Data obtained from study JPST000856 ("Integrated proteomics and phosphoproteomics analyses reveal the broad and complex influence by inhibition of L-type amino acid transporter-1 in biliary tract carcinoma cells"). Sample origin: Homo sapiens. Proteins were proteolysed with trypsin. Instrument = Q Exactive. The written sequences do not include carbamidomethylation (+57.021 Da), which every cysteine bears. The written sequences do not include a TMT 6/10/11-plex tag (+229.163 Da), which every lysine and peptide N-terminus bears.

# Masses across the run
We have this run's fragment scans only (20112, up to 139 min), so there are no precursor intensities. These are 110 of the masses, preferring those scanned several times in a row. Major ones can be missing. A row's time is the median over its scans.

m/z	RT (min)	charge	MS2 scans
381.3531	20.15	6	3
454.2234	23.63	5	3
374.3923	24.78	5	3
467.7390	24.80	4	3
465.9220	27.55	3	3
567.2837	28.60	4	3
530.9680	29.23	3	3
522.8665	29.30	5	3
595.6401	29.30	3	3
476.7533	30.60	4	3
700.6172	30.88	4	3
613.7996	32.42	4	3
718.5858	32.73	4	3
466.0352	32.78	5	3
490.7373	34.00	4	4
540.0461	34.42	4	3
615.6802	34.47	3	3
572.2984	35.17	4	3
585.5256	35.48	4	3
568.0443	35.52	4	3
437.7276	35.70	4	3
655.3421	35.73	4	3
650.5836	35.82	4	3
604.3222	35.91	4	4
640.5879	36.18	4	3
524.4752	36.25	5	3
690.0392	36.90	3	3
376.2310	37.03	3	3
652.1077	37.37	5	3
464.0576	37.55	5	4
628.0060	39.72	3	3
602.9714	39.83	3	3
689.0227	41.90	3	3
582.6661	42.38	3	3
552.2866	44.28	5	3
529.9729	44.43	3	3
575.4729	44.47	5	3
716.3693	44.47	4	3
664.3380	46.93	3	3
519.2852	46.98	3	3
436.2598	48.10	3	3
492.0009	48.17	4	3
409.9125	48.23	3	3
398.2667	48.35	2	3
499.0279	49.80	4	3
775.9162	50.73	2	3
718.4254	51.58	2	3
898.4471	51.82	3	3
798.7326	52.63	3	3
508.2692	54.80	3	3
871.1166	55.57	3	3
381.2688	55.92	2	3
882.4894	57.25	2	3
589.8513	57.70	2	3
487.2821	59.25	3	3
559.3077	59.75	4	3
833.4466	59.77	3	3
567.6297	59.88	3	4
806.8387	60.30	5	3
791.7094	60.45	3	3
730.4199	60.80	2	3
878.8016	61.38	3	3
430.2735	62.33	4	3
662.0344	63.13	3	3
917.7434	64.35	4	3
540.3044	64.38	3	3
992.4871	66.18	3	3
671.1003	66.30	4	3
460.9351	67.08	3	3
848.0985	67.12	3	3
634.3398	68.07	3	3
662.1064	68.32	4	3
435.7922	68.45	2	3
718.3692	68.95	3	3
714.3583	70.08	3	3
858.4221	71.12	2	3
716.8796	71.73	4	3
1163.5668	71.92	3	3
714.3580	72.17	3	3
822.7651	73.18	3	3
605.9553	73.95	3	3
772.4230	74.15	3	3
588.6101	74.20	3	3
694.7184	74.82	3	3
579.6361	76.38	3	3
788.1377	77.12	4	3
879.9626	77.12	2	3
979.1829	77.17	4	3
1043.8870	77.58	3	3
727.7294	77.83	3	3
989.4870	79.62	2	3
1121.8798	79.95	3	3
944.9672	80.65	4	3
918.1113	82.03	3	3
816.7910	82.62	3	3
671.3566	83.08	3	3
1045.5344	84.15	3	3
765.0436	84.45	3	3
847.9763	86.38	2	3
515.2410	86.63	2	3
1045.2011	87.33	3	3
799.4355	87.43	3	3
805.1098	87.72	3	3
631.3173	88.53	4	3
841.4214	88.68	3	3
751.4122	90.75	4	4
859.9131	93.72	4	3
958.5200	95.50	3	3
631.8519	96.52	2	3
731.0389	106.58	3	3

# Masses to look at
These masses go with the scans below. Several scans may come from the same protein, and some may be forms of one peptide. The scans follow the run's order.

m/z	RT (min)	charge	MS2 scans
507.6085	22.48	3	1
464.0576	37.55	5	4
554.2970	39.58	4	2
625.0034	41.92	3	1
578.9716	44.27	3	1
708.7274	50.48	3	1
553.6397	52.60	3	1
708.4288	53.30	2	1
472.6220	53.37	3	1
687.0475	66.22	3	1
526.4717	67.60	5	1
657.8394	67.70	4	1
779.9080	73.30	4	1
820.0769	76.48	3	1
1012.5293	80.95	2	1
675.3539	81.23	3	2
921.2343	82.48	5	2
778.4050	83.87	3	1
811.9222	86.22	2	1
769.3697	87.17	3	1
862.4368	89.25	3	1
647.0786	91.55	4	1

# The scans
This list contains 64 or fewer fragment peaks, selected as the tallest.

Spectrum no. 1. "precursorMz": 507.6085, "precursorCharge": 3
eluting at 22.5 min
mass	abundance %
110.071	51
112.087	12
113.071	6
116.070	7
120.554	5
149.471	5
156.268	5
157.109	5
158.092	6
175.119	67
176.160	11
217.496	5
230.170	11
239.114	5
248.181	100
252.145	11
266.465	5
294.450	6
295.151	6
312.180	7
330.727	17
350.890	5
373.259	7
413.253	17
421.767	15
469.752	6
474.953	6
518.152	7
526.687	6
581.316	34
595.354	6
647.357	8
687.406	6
Possible identities: none found

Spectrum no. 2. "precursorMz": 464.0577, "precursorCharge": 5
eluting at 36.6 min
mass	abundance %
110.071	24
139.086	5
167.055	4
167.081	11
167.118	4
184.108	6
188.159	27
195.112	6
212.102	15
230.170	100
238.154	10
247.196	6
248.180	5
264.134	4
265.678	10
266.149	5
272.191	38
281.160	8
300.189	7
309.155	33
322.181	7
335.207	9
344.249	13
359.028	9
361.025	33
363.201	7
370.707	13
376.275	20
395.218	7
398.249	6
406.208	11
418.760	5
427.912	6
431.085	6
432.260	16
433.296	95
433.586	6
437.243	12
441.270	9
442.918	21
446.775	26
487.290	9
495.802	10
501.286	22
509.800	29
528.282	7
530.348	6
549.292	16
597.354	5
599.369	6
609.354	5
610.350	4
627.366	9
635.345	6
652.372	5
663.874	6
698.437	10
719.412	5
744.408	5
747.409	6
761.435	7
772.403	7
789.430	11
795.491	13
Possible identities: unidentified

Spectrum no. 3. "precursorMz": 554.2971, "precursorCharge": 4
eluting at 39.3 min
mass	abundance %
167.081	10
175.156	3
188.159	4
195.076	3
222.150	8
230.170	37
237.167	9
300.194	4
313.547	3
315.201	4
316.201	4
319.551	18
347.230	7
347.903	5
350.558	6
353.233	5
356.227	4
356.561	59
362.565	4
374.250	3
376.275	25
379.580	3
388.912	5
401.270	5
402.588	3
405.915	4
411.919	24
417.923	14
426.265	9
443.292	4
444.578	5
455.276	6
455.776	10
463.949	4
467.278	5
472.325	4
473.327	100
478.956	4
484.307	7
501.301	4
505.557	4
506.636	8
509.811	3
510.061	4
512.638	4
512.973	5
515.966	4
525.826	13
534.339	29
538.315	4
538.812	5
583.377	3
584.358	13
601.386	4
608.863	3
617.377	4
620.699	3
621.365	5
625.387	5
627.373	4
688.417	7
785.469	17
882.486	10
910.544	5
Possible identities:
1. GRPSKT(ph)PS(ph)PSQPK 95%
From: Sister chromatid cohesion protein PDS5 homolog B (PDS5B, Q9NTI5)
Peaks accounted for: 222.15 = b2^2, 230.17 = cleaved tag, 237.17 = y2^2, 376.28 = y1, 426.27 = b2-17, 443.29 = b2, 473.33 = y2, 484.31 = b5-17^2, 534.34 = b6-98^2, 583.38 = y3-18, 584.36 = y3-17, 601.39 = y3, 627.37 = b4, 688.42 = y4, 785.47 = y5

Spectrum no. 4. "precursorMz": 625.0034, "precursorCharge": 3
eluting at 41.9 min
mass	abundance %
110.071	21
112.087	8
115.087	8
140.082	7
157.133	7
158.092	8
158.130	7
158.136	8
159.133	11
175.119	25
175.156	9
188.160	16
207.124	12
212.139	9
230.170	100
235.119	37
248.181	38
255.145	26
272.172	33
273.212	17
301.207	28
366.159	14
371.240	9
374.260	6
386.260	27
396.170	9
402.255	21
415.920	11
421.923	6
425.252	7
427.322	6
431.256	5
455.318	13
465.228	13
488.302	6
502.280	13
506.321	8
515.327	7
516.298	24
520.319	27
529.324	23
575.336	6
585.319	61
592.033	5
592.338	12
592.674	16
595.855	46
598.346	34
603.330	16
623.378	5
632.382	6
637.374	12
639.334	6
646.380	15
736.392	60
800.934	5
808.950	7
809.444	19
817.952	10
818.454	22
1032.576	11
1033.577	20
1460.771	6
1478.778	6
Possible identities:
1. ATNS(ph)PKPHMVPR 99%
From: Ankyrin repeat domain-containing protein 17 (ANKRD17, O75179)
Peaks accounted for: 110.07 = immonium H, 112.09 = immonium R-17, 158.09 = y1-17, 175.12 = y1, 207.12 = int. PH-28, 230.17 = cleaved tag, 235.12 = int. PH, 255.15 = y2-17, 272.17 = y2, 273.21 = a1, 301.21 = b1, 366.16 = int. PHM, 371.24 = y3, 374.26 = a2, 402.26 = b2, 427.32 = int. PK-28, 455.32 = int. PK, 465.23 = int. PHMV, 488.30 = a3, 502.28 = y4, 516.30 = b3, 520.32 = b6-98^2, 585.32 = b4-98, 592.34 = parent-98^3, 592.67 = parent-98^3 iso1, 595.86 = y8^2, 637.37 = b8-98^2, 639.33 = y5, 736.39 = y6

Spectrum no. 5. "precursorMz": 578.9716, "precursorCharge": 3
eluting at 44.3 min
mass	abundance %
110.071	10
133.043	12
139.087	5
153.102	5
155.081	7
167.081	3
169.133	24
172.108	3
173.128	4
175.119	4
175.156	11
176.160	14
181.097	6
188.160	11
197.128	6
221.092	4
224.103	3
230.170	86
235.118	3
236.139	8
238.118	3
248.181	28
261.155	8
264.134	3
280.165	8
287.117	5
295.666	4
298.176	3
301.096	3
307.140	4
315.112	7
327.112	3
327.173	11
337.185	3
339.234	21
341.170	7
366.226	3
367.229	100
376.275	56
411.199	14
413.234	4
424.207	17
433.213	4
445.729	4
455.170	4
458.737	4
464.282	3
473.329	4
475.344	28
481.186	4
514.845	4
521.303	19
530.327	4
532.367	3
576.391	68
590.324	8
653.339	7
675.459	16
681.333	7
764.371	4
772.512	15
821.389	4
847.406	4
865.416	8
Possible identities:
1. HPGCTT(ph)PVTVK 70%
2. HPGCT(ph)TPVTVK 25%
From: Kinesin-like protein KIF20B (KIF20B, Q96Q89)
Fragments explained for the leading candidate: 110.07 = immonium H, 133.04 = immonium C(cam), 155.08 = int. PG, 169.13 = int. PV-28, 197.13 = int. PV, 230.17 = cleaved tag, 261.16 = b3^2, 280.17 = int. PVT-18, 298.18 = int. PVT, 315.11 = int. PGC, 339.23 = a1, 341.17 = b4^2, 367.23 = b1, 376.28 = y1, 433.21 = b6-98^2, 464.28 = b2, 475.34 = y2, 521.30 = b3, 576.39 = y3, 653.34 = a4, 675.46 = y4, 681.33 = b4, 764.37 = b5-18, 772.51 = y5, 865.42 = b6-98

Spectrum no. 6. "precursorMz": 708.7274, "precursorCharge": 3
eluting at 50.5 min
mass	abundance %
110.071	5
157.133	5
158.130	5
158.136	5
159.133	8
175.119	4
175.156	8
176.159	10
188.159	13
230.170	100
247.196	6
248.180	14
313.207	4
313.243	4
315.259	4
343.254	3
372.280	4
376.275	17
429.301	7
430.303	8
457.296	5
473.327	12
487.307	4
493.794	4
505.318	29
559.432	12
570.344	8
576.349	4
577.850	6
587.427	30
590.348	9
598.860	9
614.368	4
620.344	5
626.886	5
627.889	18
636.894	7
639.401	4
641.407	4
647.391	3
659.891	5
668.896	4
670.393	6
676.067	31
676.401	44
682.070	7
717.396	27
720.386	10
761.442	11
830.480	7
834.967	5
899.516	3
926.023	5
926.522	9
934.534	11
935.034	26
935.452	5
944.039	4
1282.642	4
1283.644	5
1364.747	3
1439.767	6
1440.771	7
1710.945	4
Possible identities:
1. KPS(ph)ASERLPDEK 55%
2. KPSAS(ph)ERLPDEK 45%
From: Pericentriolar material 1 protein (PCM1, Q15154)
Fragments explained for the leading candidate: 230.17 = cleaved tag, 376.28 = y1, 487.31 = y2-18, 493.79 = y6^2, 505.32 = y2, 559.43 = a1, 587.43 = b1, 598.86 = b7-98^2, 620.34 = y3, 676.07 = parent-98^3, 676.40 = parent-98^3 iso1, 717.40 = y4, 720.39 = y11-98^2, 761.44 = b10-98^2, 830.48 = y5, 1439.77 = y11-98, 1440.77 = y11-98 iso1

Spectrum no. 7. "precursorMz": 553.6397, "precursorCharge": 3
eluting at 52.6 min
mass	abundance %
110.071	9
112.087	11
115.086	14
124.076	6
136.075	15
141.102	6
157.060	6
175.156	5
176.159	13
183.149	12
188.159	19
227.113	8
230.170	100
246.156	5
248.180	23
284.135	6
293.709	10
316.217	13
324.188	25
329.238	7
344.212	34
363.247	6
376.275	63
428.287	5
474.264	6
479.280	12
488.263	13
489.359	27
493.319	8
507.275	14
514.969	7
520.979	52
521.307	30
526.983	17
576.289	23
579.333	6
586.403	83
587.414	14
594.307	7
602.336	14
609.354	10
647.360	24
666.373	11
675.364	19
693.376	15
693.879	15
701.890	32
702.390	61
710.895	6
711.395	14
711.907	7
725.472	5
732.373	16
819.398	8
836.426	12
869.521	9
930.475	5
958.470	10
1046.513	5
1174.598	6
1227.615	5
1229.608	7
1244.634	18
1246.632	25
Possible identities:
1. NYSVGS(ph)RPLK 60%
2. NYS(ph)VGSRPLK 35%
From: 6-phosphofructo-2-kinase/fructose-2,6-bisphosphatase 2 (PFKFB2, O60825)
Fragments explained for the leading candidate: 112.09 = immonium R-17, 136.08 = immonium Y, 230.17 = cleaved tag, 293.71 = y3^2, 316.22 = a1, 344.21 = b1, 363.25 = y4-17^2, 376.28 = y1, 479.28 = a2, 488.26 = b7-98^2, 489.36 = y2, 507.28 = b2, 520.98 = parent-98^3, 594.31 = b3, 675.36 = b4-18, 693.38 = b4

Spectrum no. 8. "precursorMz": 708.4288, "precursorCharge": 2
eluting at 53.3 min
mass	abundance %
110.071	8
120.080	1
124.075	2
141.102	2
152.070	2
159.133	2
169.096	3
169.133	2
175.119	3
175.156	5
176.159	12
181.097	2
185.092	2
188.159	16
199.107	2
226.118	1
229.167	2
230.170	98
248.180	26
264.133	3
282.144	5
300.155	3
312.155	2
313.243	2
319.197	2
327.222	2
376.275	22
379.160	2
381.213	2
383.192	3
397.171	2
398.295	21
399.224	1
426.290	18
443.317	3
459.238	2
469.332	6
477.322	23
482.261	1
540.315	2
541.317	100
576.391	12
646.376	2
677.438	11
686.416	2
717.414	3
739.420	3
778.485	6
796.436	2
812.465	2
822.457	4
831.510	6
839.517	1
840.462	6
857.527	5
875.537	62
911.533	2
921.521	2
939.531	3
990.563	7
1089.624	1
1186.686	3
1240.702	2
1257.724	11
Possible identities:
1. PVDPTTVTK 99%
From: Pericentriolar material 1 protein (PCM1, Q15154)
Peaks accounted for: 181.10 = int. PT-18, 199.11 = int. PT, 230.17 = cleaved tag, 282.14 = int. PTT-18, 300.16 = int. PTT, 312.16 = int. VDP, 327.22 = b1, 376.28 = y1, 398.30 = a2, 399.22 = int. PTTV, 426.29 = b2, 477.32 = y2, 541.32 = b3, 576.39 = y3, 677.44 = y4, 739.42 = b5, 778.49 = y5, 812.47 = a6, 822.46 = b6-18, 840.46 = b6, 857.53 = y6-18, 875.54 = y6, 911.53 = a7, 921.52 = b7-18, 939.53 = b7, 990.56 = y7, 1089.62 = y8

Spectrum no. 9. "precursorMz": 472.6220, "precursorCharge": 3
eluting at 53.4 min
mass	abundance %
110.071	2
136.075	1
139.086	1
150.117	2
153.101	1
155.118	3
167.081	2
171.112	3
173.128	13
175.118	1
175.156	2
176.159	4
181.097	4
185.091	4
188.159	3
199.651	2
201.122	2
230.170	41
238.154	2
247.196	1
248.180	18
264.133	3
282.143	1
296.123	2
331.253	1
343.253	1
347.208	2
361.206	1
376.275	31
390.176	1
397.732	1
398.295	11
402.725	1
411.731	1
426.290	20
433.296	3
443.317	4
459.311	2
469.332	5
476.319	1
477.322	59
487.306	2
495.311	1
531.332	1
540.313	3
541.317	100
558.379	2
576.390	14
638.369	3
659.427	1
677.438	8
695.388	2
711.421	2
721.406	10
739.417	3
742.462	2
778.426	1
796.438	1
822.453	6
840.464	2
The same neutral mass as scan 8, at another charge and at about the same time. Recurring here: scan 8's b2, b3, b5, b6, y1, y2, y3 and y4.
Possible identities:
1. PVDPTTVTK 99%
From: Pericentriolar material 1 protein (PCM1, Q15154)
Peaks accounted for: 173.13 = int. TV-28, 201.12 = int. TV, 230.17 = cleaved tag, 376.28 = y1, 398.30 = a2, 426.29 = b2, 459.31 = y2-18, 477.32 = y2, 541.32 = b3, 558.38 = y3-18, 576.39 = y3, 638.37 = b4, 659.43 = y4-18, 677.44 = y4, 711.42 = a5, 721.41 = b5-18, 739.42 = b5, 822.45 = b6-18, 840.46 = b6

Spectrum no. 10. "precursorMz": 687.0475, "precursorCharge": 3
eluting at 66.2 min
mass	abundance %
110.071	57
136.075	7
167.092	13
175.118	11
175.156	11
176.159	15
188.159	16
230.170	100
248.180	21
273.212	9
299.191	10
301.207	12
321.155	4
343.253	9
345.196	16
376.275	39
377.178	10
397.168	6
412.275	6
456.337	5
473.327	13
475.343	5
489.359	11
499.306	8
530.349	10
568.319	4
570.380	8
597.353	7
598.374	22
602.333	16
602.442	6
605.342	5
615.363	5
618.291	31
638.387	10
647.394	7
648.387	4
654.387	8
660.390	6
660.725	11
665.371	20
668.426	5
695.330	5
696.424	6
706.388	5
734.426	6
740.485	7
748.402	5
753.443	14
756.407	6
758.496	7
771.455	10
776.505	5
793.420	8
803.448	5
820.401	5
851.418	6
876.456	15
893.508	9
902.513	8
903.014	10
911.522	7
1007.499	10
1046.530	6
Possible identities:
1. DTGDLKDSS(ph)LLK 50%
2. DTGDLKDS(ph)SLLK 45%
From: La-related protein 7 (LARP7, Q4G0J3)
Fragments explained for the leading candidate: 230.17 = cleaved tag, 345.20 = b1, 376.28 = y1, 489.36 = y2, 602.33 = b7^2, 602.44 = y3, 618.29 = b4, 654.39 = parent-98^3, 758.50 = y5-98

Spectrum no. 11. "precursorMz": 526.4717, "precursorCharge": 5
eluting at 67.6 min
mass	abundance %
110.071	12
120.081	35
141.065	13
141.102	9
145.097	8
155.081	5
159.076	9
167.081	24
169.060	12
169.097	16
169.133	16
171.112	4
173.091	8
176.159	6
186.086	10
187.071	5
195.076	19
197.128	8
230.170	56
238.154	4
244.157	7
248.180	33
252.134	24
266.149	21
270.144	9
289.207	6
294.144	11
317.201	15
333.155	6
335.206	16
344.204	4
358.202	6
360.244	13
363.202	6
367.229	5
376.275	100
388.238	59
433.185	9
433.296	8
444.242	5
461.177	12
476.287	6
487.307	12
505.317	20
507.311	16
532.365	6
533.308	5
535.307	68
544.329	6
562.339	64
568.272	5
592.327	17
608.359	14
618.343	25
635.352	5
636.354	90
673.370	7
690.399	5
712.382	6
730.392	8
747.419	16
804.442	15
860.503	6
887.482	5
Possible identities:
1. SAFTPAT(ph)ATGSSPSPVLGQGEK 35%
2. SAFTPATATGSS(ph)PSPVLGQGEK 25%
3. SAFTPATATGSSPS(ph)PVLGQGEK 20%
4. SAFTPATAT(ph)GSSPSPVLGQGEK 5%
From: Intersectin-1 (ITSN1, Q15811)
Fragments explained for the leading candidate: 120.08 = immonium F, 141.07 = int. TG-18, 141.10 = int. PA-28, 145.10 = int. AT-28, 155.08 = int. AT-18, 159.08 = int. TG, 169.06 = int. GE-18, 169.10 = int. PA, 169.13 = int. PV-28, 171.11 = int. LG, 173.09 = int. AT, 186.09 = int. GQ, 187.07 = int. GE, 197.13 = int. PV, 230.17 = cleaved tag, 244.16 = y2-18^2, 252.13 = int. TPA-18, 270.14 = int. TPA, 289.21 = a1, 317.20 = b1, 360.24 = a2, 376.28 = y1, 388.24 = b2, 487.31 = y2-18, 505.32 = y2, 507.31 = a3, 535.31 = b3, 544.33 = y3-18, 562.34 = y3, 608.36 = a4, 618.34 = b4-18, 636.35 = b4, 673.37 = y4-17, 690.40 = y4, 730.39 = y5-17, 747.42 = y5, 804.44 = b6, 860.50 = y6, 887.48 = b7-98

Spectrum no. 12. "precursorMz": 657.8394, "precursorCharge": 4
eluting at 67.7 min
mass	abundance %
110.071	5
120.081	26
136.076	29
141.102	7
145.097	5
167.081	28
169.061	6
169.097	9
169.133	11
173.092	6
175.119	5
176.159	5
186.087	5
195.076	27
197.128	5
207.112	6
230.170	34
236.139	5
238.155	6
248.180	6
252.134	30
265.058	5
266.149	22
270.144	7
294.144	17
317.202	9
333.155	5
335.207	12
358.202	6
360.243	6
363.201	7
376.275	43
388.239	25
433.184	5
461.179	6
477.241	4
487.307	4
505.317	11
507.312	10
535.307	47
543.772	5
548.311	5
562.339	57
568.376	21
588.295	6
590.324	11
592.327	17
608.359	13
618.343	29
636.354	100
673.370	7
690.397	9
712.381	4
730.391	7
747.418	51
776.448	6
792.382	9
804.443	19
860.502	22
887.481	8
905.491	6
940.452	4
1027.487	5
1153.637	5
Possible identities:
1. SAFTPATATGSS(ph)PSPVLGQGEK 40%
2. SAFTPATATGSSPS(ph)PVLGQGEK 35%
3. SAFTPATAT(ph)GSSPSPVLGQGEK 10%
4. SAFTPATATGS(ph)SPSPVLGQGEK 10%
From: Intersectin-1 (ITSN1, Q15811)
Fragments explained for the leading candidate: 120.08 = immonium F, 141.10 = int. PA-28, 145.10 = int. AT-28, 169.10 = int. PA, 169.13 = int. PV-28, 173.09 = int. AT, 186.09 = int. GQ, 197.13 = int. PV, 230.17 = cleaved tag, 252.13 = int. TPA-18, 265.06 = int. S(ph)P, 270.14 = int. TPA, 317.20 = b1, 360.24 = a2, 376.28 = y1, 388.24 = b2, 487.31 = y2-18, 505.32 = y2, 507.31 = a3, 535.31 = b3, 562.34 = y3, 608.36 = a4, 618.34 = b4-18, 636.35 = b4, 673.37 = y4-17, 690.40 = y4, 730.39 = y5-17, 747.42 = y5, 776.45 = a6, 804.44 = b6, 860.50 = y6, 887.48 = b7-18, 905.49 = b7

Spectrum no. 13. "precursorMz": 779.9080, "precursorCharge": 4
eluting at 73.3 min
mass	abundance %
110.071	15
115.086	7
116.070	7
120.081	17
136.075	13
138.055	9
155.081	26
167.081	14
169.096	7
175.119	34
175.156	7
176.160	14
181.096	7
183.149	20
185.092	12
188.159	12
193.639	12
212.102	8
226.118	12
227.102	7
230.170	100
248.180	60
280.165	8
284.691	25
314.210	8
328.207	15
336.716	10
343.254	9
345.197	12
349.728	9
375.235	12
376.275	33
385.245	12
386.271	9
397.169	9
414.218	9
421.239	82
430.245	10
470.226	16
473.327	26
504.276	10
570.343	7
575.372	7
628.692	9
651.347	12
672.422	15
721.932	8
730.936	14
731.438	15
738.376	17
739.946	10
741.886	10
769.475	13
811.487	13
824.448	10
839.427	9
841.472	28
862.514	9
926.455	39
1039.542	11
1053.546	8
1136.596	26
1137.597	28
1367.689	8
Possible identities:
1. RIS(ph)SADPDKLQTEPLSTSFEISR at M+1 90%
2. RISS(ph)ADPDKLQTEPLSTSFEISR at M+1 10%
From: Kinesin-like protein KIF20B (KIF20B, Q96Q89)
Fragments explained for the leading candidate: 120.08 = immonium F, 175.12 = y1, 193.64 = b1^2, 230.17 = cleaved tag, 284.69 = b3-98^2, 328.21 = b4-98^2, 375.24 = y3, 386.27 = b1, 421.24 = b6-98^2, 470.23 = b6^2, 504.28 = y4, 570.34 = int. PDK, 651.35 = y5, 738.38 = y6, 811.49 = int. PDKLQ, 839.43 = y7, 841.47 = b6-98, 926.46 = y8, 1039.54 = y9, 1053.55 = b8-98, 1136.60 = y10, 1137.60 = y18-18^2

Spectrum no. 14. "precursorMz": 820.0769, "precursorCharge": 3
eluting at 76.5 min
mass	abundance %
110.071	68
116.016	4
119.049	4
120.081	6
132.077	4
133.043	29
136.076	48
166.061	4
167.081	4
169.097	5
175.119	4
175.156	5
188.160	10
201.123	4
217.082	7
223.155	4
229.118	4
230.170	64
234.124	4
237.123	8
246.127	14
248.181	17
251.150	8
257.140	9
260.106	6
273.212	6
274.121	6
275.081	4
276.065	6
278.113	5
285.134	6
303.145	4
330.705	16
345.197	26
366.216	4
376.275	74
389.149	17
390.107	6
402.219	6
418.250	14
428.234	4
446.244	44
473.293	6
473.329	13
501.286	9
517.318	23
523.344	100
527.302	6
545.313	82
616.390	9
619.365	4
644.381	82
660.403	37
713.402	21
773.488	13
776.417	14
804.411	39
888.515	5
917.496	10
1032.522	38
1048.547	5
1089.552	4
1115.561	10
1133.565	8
Possible identities:
1. DTVVCLDTYNCDLHFK 99%
From: Heterogeneous nuclear ribonucleoprotein U (HNRNPU, Q00839)
Peaks accounted for: 110.07 = immonium H, 120.08 = immonium F, 133.04 = immonium C(cam), 136.08 = immonium Y, 201.12 = int. TV, 217.08 = int. DT, 223.16 = int. LH-28, 229.12 = int. LD, 230.17 = cleaved tag, 246.13 = int. CL-28, 251.15 = int. LH, 257.14 = int. HF-28, 260.11 = int. VC, 274.12 = int. CL, 275.08 = int. NC, 276.07 = int. CD, 278.11 = int. YN, 285.13 = int. HF, 330.71 = y3^2, 345.20 = b1, 376.28 = y1, 389.15 = int. CLD, 390.11 = int. NCD, 418.25 = a2, 428.23 = b2-18, 446.24 = b2, 517.32 = a3, 523.34 = y2, 527.30 = b3-18, 545.31 = b3, 616.39 = a4, 644.38 = b4, 660.40 = y3, 773.49 = y4, 776.42 = a5, 804.41 = b5, 888.52 = y5, 917.50 = b6, 1032.52 = b7, 1048.55 = y6, 1115.56 = b8-18, 1133.57 = b8

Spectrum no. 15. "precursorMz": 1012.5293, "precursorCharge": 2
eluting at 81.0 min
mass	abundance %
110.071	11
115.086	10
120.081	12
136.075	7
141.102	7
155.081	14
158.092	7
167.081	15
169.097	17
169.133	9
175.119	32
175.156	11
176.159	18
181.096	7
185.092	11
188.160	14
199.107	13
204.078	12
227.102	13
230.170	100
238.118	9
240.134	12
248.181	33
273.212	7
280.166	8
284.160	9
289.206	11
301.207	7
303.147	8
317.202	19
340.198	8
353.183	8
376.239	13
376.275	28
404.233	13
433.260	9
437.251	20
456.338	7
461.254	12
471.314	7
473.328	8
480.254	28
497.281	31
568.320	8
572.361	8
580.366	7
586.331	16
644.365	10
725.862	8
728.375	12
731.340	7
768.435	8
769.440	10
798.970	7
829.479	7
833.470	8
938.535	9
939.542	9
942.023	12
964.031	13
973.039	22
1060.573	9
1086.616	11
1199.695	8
Possible identities:
1. SSGPTS(ph)LFAVTVAPPGAR 60%
2. SSGPT(ph)SLFAVTVAPPGAR 40%
From: Heterogeneous nuclear ribonucleoprotein U (HNRNPU, Q00839)
Fragments explained for the leading candidate: 120.08 = immonium F, 158.09 = y1-17, 175.12 = y1, 230.17 = cleaved tag, 289.21 = a1, 317.20 = b1, 376.24 = a2, 404.23 = b2, 433.26 = a3, 461.25 = b3, 480.25 = y5-17, 497.28 = y5, 568.32 = y6, 728.38 = b6-98, 768.44 = y8, 938.54 = y10, 939.54 = y10 iso1

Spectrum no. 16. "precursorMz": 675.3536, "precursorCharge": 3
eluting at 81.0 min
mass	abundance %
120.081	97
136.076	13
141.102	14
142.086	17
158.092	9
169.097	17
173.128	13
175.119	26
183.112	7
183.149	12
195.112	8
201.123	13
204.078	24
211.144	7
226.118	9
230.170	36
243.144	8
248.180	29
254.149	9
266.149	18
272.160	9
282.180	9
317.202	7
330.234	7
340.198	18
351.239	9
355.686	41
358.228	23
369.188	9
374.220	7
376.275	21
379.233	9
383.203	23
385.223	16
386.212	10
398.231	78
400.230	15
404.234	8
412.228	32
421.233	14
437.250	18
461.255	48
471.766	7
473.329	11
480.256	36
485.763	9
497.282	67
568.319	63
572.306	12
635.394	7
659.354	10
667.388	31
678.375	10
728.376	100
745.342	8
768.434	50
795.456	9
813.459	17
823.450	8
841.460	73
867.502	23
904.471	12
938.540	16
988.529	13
Possible identities:
1. SSGPTS(ph)LFAVTVAPPGAR 95%
From: Heterogeneous nuclear ribonucleoprotein U (HNRNPU, Q00839)
Peaks accounted for: 120.08 = immonium F, 141.10 = int. AP-28, 158.09 = y1-17, 169.10 = int. AP, 173.13 = int. VT-28, 175.12 = y1, 183.11 = int. VT-18, 195.11 = int. PP, 201.12 = int. VT, 226.12 = int. PGA, 230.17 = cleaved tag, 254.15 = int. AVT-18, 266.15 = int. APP, 272.16 = int. AVT, 317.20 = b1, 383.20 = y4-17, 400.23 = y4, 404.23 = b2, 461.26 = b3, 480.26 = y5-17, 497.28 = y5, 568.32 = y6, 659.35 = b5, 667.39 = y7, 728.38 = b6-98, 768.43 = y8, 841.46 = b7-98, 867.50 = y9, 938.54 = y10, 988.53 = b8-98

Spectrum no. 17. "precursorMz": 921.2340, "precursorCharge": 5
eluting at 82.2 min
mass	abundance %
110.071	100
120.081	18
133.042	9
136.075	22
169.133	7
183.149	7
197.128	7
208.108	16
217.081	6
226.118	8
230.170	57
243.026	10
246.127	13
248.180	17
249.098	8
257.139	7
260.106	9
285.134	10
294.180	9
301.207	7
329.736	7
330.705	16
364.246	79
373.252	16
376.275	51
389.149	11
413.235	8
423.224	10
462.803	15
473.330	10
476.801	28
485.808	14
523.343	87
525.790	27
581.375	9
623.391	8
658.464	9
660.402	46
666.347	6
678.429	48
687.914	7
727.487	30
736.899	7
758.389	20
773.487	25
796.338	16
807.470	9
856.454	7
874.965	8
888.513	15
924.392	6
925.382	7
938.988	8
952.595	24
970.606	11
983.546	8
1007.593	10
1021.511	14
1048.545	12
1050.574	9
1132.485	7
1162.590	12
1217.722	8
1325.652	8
Compared with scan 14, the neutral mass is about 2143.92 Da heavier. Recurring here: that scan's y1, y2, y3, y3^2, y4, y5 and y6.
Possible identities:
1. AKS(ph)PQPPVEEEDEHFDDTVVCLDTYNCDLHFK 90%
From: Heterogeneous nuclear ribonucleoprotein U (HNRNPU, Q00839)
Peaks accounted for: 110.07 = immonium H, 120.08 = immonium F, 133.04 = immonium C(cam), 136.08 = immonium Y, 169.13 = int. PV-28, 197.13 = int. PV, 217.08 = int. DT, 226.12 = int. PQ, 230.17 = cleaved tag, 257.14 = int. HF-28, 260.11 = int. VC, 285.13 = int. HF, 294.18 = int. PPV, 301.21 = b1, 329.74 = b2^2, 330.71 = y3^2, 364.25 = b3-98^2, 376.28 = y1, 389.15 = int. CLD, 413.24 = b3^2, 423.22 = int. PPVE, 476.80 = b5-98^2, 523.34 = y2, 525.79 = b5^2, 623.39 = b8-98^2, 658.46 = b2, 660.40 = y3, 687.91 = b9-98^2, 727.49 = b3-98, 736.90 = b9^2, 773.49 = y4, 888.51 = y5, 938.99 = b13-98^2, 952.60 = b5-98, 1048.55 = y6, 1050.57 = b5, 1162.59 = y7, 1325.65 = y8

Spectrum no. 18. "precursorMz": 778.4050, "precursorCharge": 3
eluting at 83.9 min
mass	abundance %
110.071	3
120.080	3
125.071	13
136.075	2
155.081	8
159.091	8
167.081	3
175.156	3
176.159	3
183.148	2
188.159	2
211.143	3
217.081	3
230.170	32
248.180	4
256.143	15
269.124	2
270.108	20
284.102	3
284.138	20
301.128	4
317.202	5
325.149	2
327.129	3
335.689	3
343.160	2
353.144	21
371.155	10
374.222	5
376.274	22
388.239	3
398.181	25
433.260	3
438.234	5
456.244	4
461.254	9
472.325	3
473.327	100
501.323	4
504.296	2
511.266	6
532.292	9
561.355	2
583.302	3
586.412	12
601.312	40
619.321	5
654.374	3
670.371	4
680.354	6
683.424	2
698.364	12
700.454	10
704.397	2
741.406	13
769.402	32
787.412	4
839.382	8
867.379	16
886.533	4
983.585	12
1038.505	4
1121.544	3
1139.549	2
Possible identities:
1. SGSAS(ph)PAPGDTLPWNLPK 95%
2. SGSASPAPGDT(ph)LPWNLPK 5%
From: Isoform 6 of Dystonin (DST, Q03001-11)
Fragments explained for the leading candidate: 155.08 = int. PG, 159.09 = immonium W, 183.15 = int. LP-28, 211.14 = int. LP, 217.08 = int. DT, 230.17 = cleaved tag, 256.14 = int. PW-28, 270.11 = int. PGD, 284.14 = int. PW, 301.13 = int. WN, 317.20 = b1, 371.16 = int. PGDT, 374.22 = b2, 376.27 = y1, 398.18 = int. PWN, 433.26 = a3, 461.25 = b3, 473.33 = y2, 504.30 = a4, 511.27 = int. LPWN, 532.29 = b4, 586.41 = y3, 601.31 = b5-98, 683.42 = y4-17, 698.36 = b6-98, 700.45 = y4, 769.40 = b7-98, 839.38 = a7, 867.38 = b7, 886.53 = y5, 983.59 = y6, 1038.51 = b10-98, 1139.55 = b11-98

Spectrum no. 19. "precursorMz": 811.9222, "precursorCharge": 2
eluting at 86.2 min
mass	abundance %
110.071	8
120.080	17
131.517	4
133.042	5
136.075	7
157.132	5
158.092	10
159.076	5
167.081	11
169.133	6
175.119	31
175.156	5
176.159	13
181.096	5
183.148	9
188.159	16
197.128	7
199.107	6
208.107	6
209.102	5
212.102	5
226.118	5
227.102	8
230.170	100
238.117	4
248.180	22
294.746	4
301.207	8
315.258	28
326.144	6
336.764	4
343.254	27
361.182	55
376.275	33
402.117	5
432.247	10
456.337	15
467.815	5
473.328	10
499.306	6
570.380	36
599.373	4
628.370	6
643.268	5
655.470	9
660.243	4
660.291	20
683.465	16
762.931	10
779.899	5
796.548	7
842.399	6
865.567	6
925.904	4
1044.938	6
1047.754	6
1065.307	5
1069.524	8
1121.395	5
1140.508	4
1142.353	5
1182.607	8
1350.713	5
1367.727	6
Possible identities:
1. ILNLLS(ph)PSDGER 99%
From: General transcription factor 3C polypeptide 3 (GTF3C3, Q9Y5Q9)
Peaks accounted for: 158.09 = y1-17, 175.12 = y1, 230.17 = cleaved tag, 315.26 = a1, 343.25 = b1, 361.18 = y3, 456.34 = b2, 570.38 = b3, 643.27 = y6-17, 655.47 = a4, 660.29 = y6, 683.47 = b4, 762.93 = parent-98^2, 796.55 = b5, 842.40 = y8-98, 865.57 = b6-98, 1069.52 = y10-98, 1182.61 = y11-98

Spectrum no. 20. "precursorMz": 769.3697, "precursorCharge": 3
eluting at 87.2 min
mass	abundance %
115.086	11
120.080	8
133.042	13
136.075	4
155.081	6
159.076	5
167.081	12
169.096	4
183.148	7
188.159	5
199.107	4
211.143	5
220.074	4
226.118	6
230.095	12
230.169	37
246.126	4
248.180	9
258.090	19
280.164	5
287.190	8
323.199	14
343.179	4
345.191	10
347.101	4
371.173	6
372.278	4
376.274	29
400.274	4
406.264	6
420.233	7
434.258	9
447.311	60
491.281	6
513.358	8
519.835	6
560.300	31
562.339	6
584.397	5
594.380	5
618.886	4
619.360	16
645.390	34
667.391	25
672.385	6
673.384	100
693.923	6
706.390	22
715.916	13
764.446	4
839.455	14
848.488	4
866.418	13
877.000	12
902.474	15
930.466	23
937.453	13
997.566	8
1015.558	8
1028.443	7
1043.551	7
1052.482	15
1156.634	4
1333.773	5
Possible identities:
1. GFGS(ph)LPCILN(deam)ACSGDAK 90%
From: Protein spire homolog 2 (SPIRE2, Q8WWL2)
Peaks accounted for: 120.08 = immonium F, 133.04 = immonium C(cam), 183.15 = int. LP-28, 211.14 = int. LP, 230.10 = int. PC-28, 230.17 = cleaved tag, 258.09 = int. PC, 287.19 = b1, 347.10 = int. N(deam)AC, 371.17 = int. LPC, 376.27 = y1, 406.26 = a2, 434.26 = b2, 447.31 = y2, 491.28 = b3, 560.30 = b4-98, 562.34 = y3, 619.36 = y4, 673.38 = b5-98, 706.39 = y5, 866.42 = y6, 930.47 = b7-98, 937.45 = y7, 1028.44 = b7, 1043.55 = b8-98, 1052.48 = y8, 1156.63 = b9-98

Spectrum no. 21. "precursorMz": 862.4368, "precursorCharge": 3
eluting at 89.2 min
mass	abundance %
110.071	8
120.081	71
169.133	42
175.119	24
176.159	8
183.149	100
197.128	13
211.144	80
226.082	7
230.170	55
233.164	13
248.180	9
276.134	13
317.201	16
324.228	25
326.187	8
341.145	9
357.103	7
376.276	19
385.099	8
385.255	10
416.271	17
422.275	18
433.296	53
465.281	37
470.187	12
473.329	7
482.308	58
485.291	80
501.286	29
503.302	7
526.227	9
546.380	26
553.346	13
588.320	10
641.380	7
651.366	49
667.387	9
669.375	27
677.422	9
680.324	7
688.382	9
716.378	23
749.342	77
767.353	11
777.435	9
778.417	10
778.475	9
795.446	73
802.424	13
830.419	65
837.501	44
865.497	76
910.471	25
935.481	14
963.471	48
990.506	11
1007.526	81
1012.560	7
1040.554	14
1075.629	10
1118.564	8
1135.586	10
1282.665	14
Possible identities:
1. VGDSQNPLLS(ph)DGDLSTMIGK 95%
From: Transcription initiation factor IIB (GTF2B, Q00403)
Peaks accounted for: 230.17 = cleaved tag, 324.23 = int. PLL, 376.28 = y1, 416.27 = y2-17, 433.30 = y2, 501.29 = b3, 546.38 = y3, 588.32 = b4, 677.42 = y4, 688.38 = a5, 716.38 = b5, 778.48 = y5, 802.42 = a6, 830.42 = b6, 865.50 = y6, 1012.56 = a8, 1040.55 = b8

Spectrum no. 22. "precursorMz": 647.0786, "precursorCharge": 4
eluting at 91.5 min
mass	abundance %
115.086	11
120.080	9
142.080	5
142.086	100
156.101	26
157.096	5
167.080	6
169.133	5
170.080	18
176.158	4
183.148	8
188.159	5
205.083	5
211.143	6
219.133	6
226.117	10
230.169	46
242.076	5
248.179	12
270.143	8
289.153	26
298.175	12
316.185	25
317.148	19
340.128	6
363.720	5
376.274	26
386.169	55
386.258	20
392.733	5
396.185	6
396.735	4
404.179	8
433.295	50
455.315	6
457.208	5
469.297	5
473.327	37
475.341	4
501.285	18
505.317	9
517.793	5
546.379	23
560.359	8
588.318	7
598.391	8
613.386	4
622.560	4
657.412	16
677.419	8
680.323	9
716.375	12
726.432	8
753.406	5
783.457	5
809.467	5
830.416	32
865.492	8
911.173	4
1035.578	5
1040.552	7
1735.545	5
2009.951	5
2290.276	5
Same neutral mass as scan 21, at another charge, but 2 min later. Recurring here: scan 21's b5, b6, b8, y1, y2, y3, y4 and y6.
Possible identities:
1. VGDSQNPLLS(ph)DGDLSTMIGK 85%
2. VGDSQNPLLSDGDLS(ph)TMIGK 10%
3. VGDSQNPLLSDGDLST(ph)MIGK 5%
From: Transcription initiation factor IIB (GTF2B, Q00403)
Fragments explained for the leading candidate: 230.17 = cleaved tag, 376.27 = y1, 386.26 = b2, 433.30 = y2, 501.29 = b3, 546.38 = y3, 588.32 = b4, 677.42 = y4, 716.38 = b5, 830.42 = b6, 865.49 = y6, 1040.55 = b8

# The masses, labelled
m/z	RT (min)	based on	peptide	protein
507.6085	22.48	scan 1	unassigned	-
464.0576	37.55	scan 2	unassigned	-
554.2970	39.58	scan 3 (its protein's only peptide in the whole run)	GRPSKT(ph)PS(ph)PSQPK	PDS5B (rests on one peptide)
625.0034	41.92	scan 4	ATNS(ph)PKPHMVPR	ANKRD17
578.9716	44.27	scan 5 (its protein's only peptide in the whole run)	HPGCTT(ph)PVTVK (site uncertain)	KIF20B (rests on one peptide)
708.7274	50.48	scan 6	KPS(ph)ASERLPDEK (site uncertain)	PCM1
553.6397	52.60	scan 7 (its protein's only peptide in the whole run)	NYSVGS(ph)RPLK (site uncertain)	PFKFB2 (rests on one peptide)
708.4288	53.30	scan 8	PVDPTTVTK	PCM1
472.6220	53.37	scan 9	PVDPTTVTK	PCM1
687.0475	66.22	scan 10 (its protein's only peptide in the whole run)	DTGDLKDSS(ph)LLK (site uncertain)	LARP7 (rests on one peptide)
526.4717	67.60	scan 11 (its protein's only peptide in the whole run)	SAFTPAT(ph)ATGSSPSPVLGQGEK (site uncertain)	ITSN1 (rests on one peptide)
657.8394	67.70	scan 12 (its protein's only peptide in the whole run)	SAFTPATATGSS(ph)PSPVLGQGEK (site uncertain)	ITSN1 (rests on one peptide)
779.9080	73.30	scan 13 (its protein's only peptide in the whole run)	RIS(ph)SADPDKLQTEPLSTSFEISR at M+1 (site uncertain)	KIF20B (rests on one peptide)
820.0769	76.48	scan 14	DTVVCLDTYNCDLHFK	HNRNPU
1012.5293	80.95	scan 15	SSGPTS(ph)LFAVTVAPPGAR (site uncertain)	HNRNPU
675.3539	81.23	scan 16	SSGPTS(ph)LFAVTVAPPGAR	HNRNPU
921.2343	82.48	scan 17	AKS(ph)PQPPVEEEDEHFDDTVVCLDTYNCDLHFK	HNRNPU
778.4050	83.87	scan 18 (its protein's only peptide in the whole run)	SGSAS(ph)PAPGDTLPWNLPK (site uncertain)	DST (rests on one peptide)
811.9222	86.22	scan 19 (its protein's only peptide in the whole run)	ILNLLS(ph)PSDGER	GTF3C3 (rests on one peptide)
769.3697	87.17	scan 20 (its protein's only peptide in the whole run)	GFGS(ph)LPCILN(deam)ACSGDAK	SPIRE2 (rests on one peptide)
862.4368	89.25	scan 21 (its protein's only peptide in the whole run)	VGDSQNPLLS(ph)DGDLSTMIGK	GTF2B (rests on one peptide)
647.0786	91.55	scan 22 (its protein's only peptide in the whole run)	VGDSQNPLLS(ph)DGDLSTMIGK (site uncertain)	GTF2B (rests on one peptide)

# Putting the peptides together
- Scans 5 and 13: 2 peptides of Kinesin-like protein KIF20B (KIF20B, Q96Q89). These scans cover residues 1571-1593 and 1639-1649 of its 1820 residues.
- Scans 6, 8 and 9: 2 peptides of Pericentriolar material 1 protein (PCM1, Q15154). These scans cover residues 382-393 and 1267-1275 of its 2024 residues.
- Scans 14, 15, 16 and 17: 3 peptides of Heterogeneous nuclear ribonucleoprotein U (HNRNPU, Q00839). These scans cover residues 187-204 and 269-300 of its 825 residues.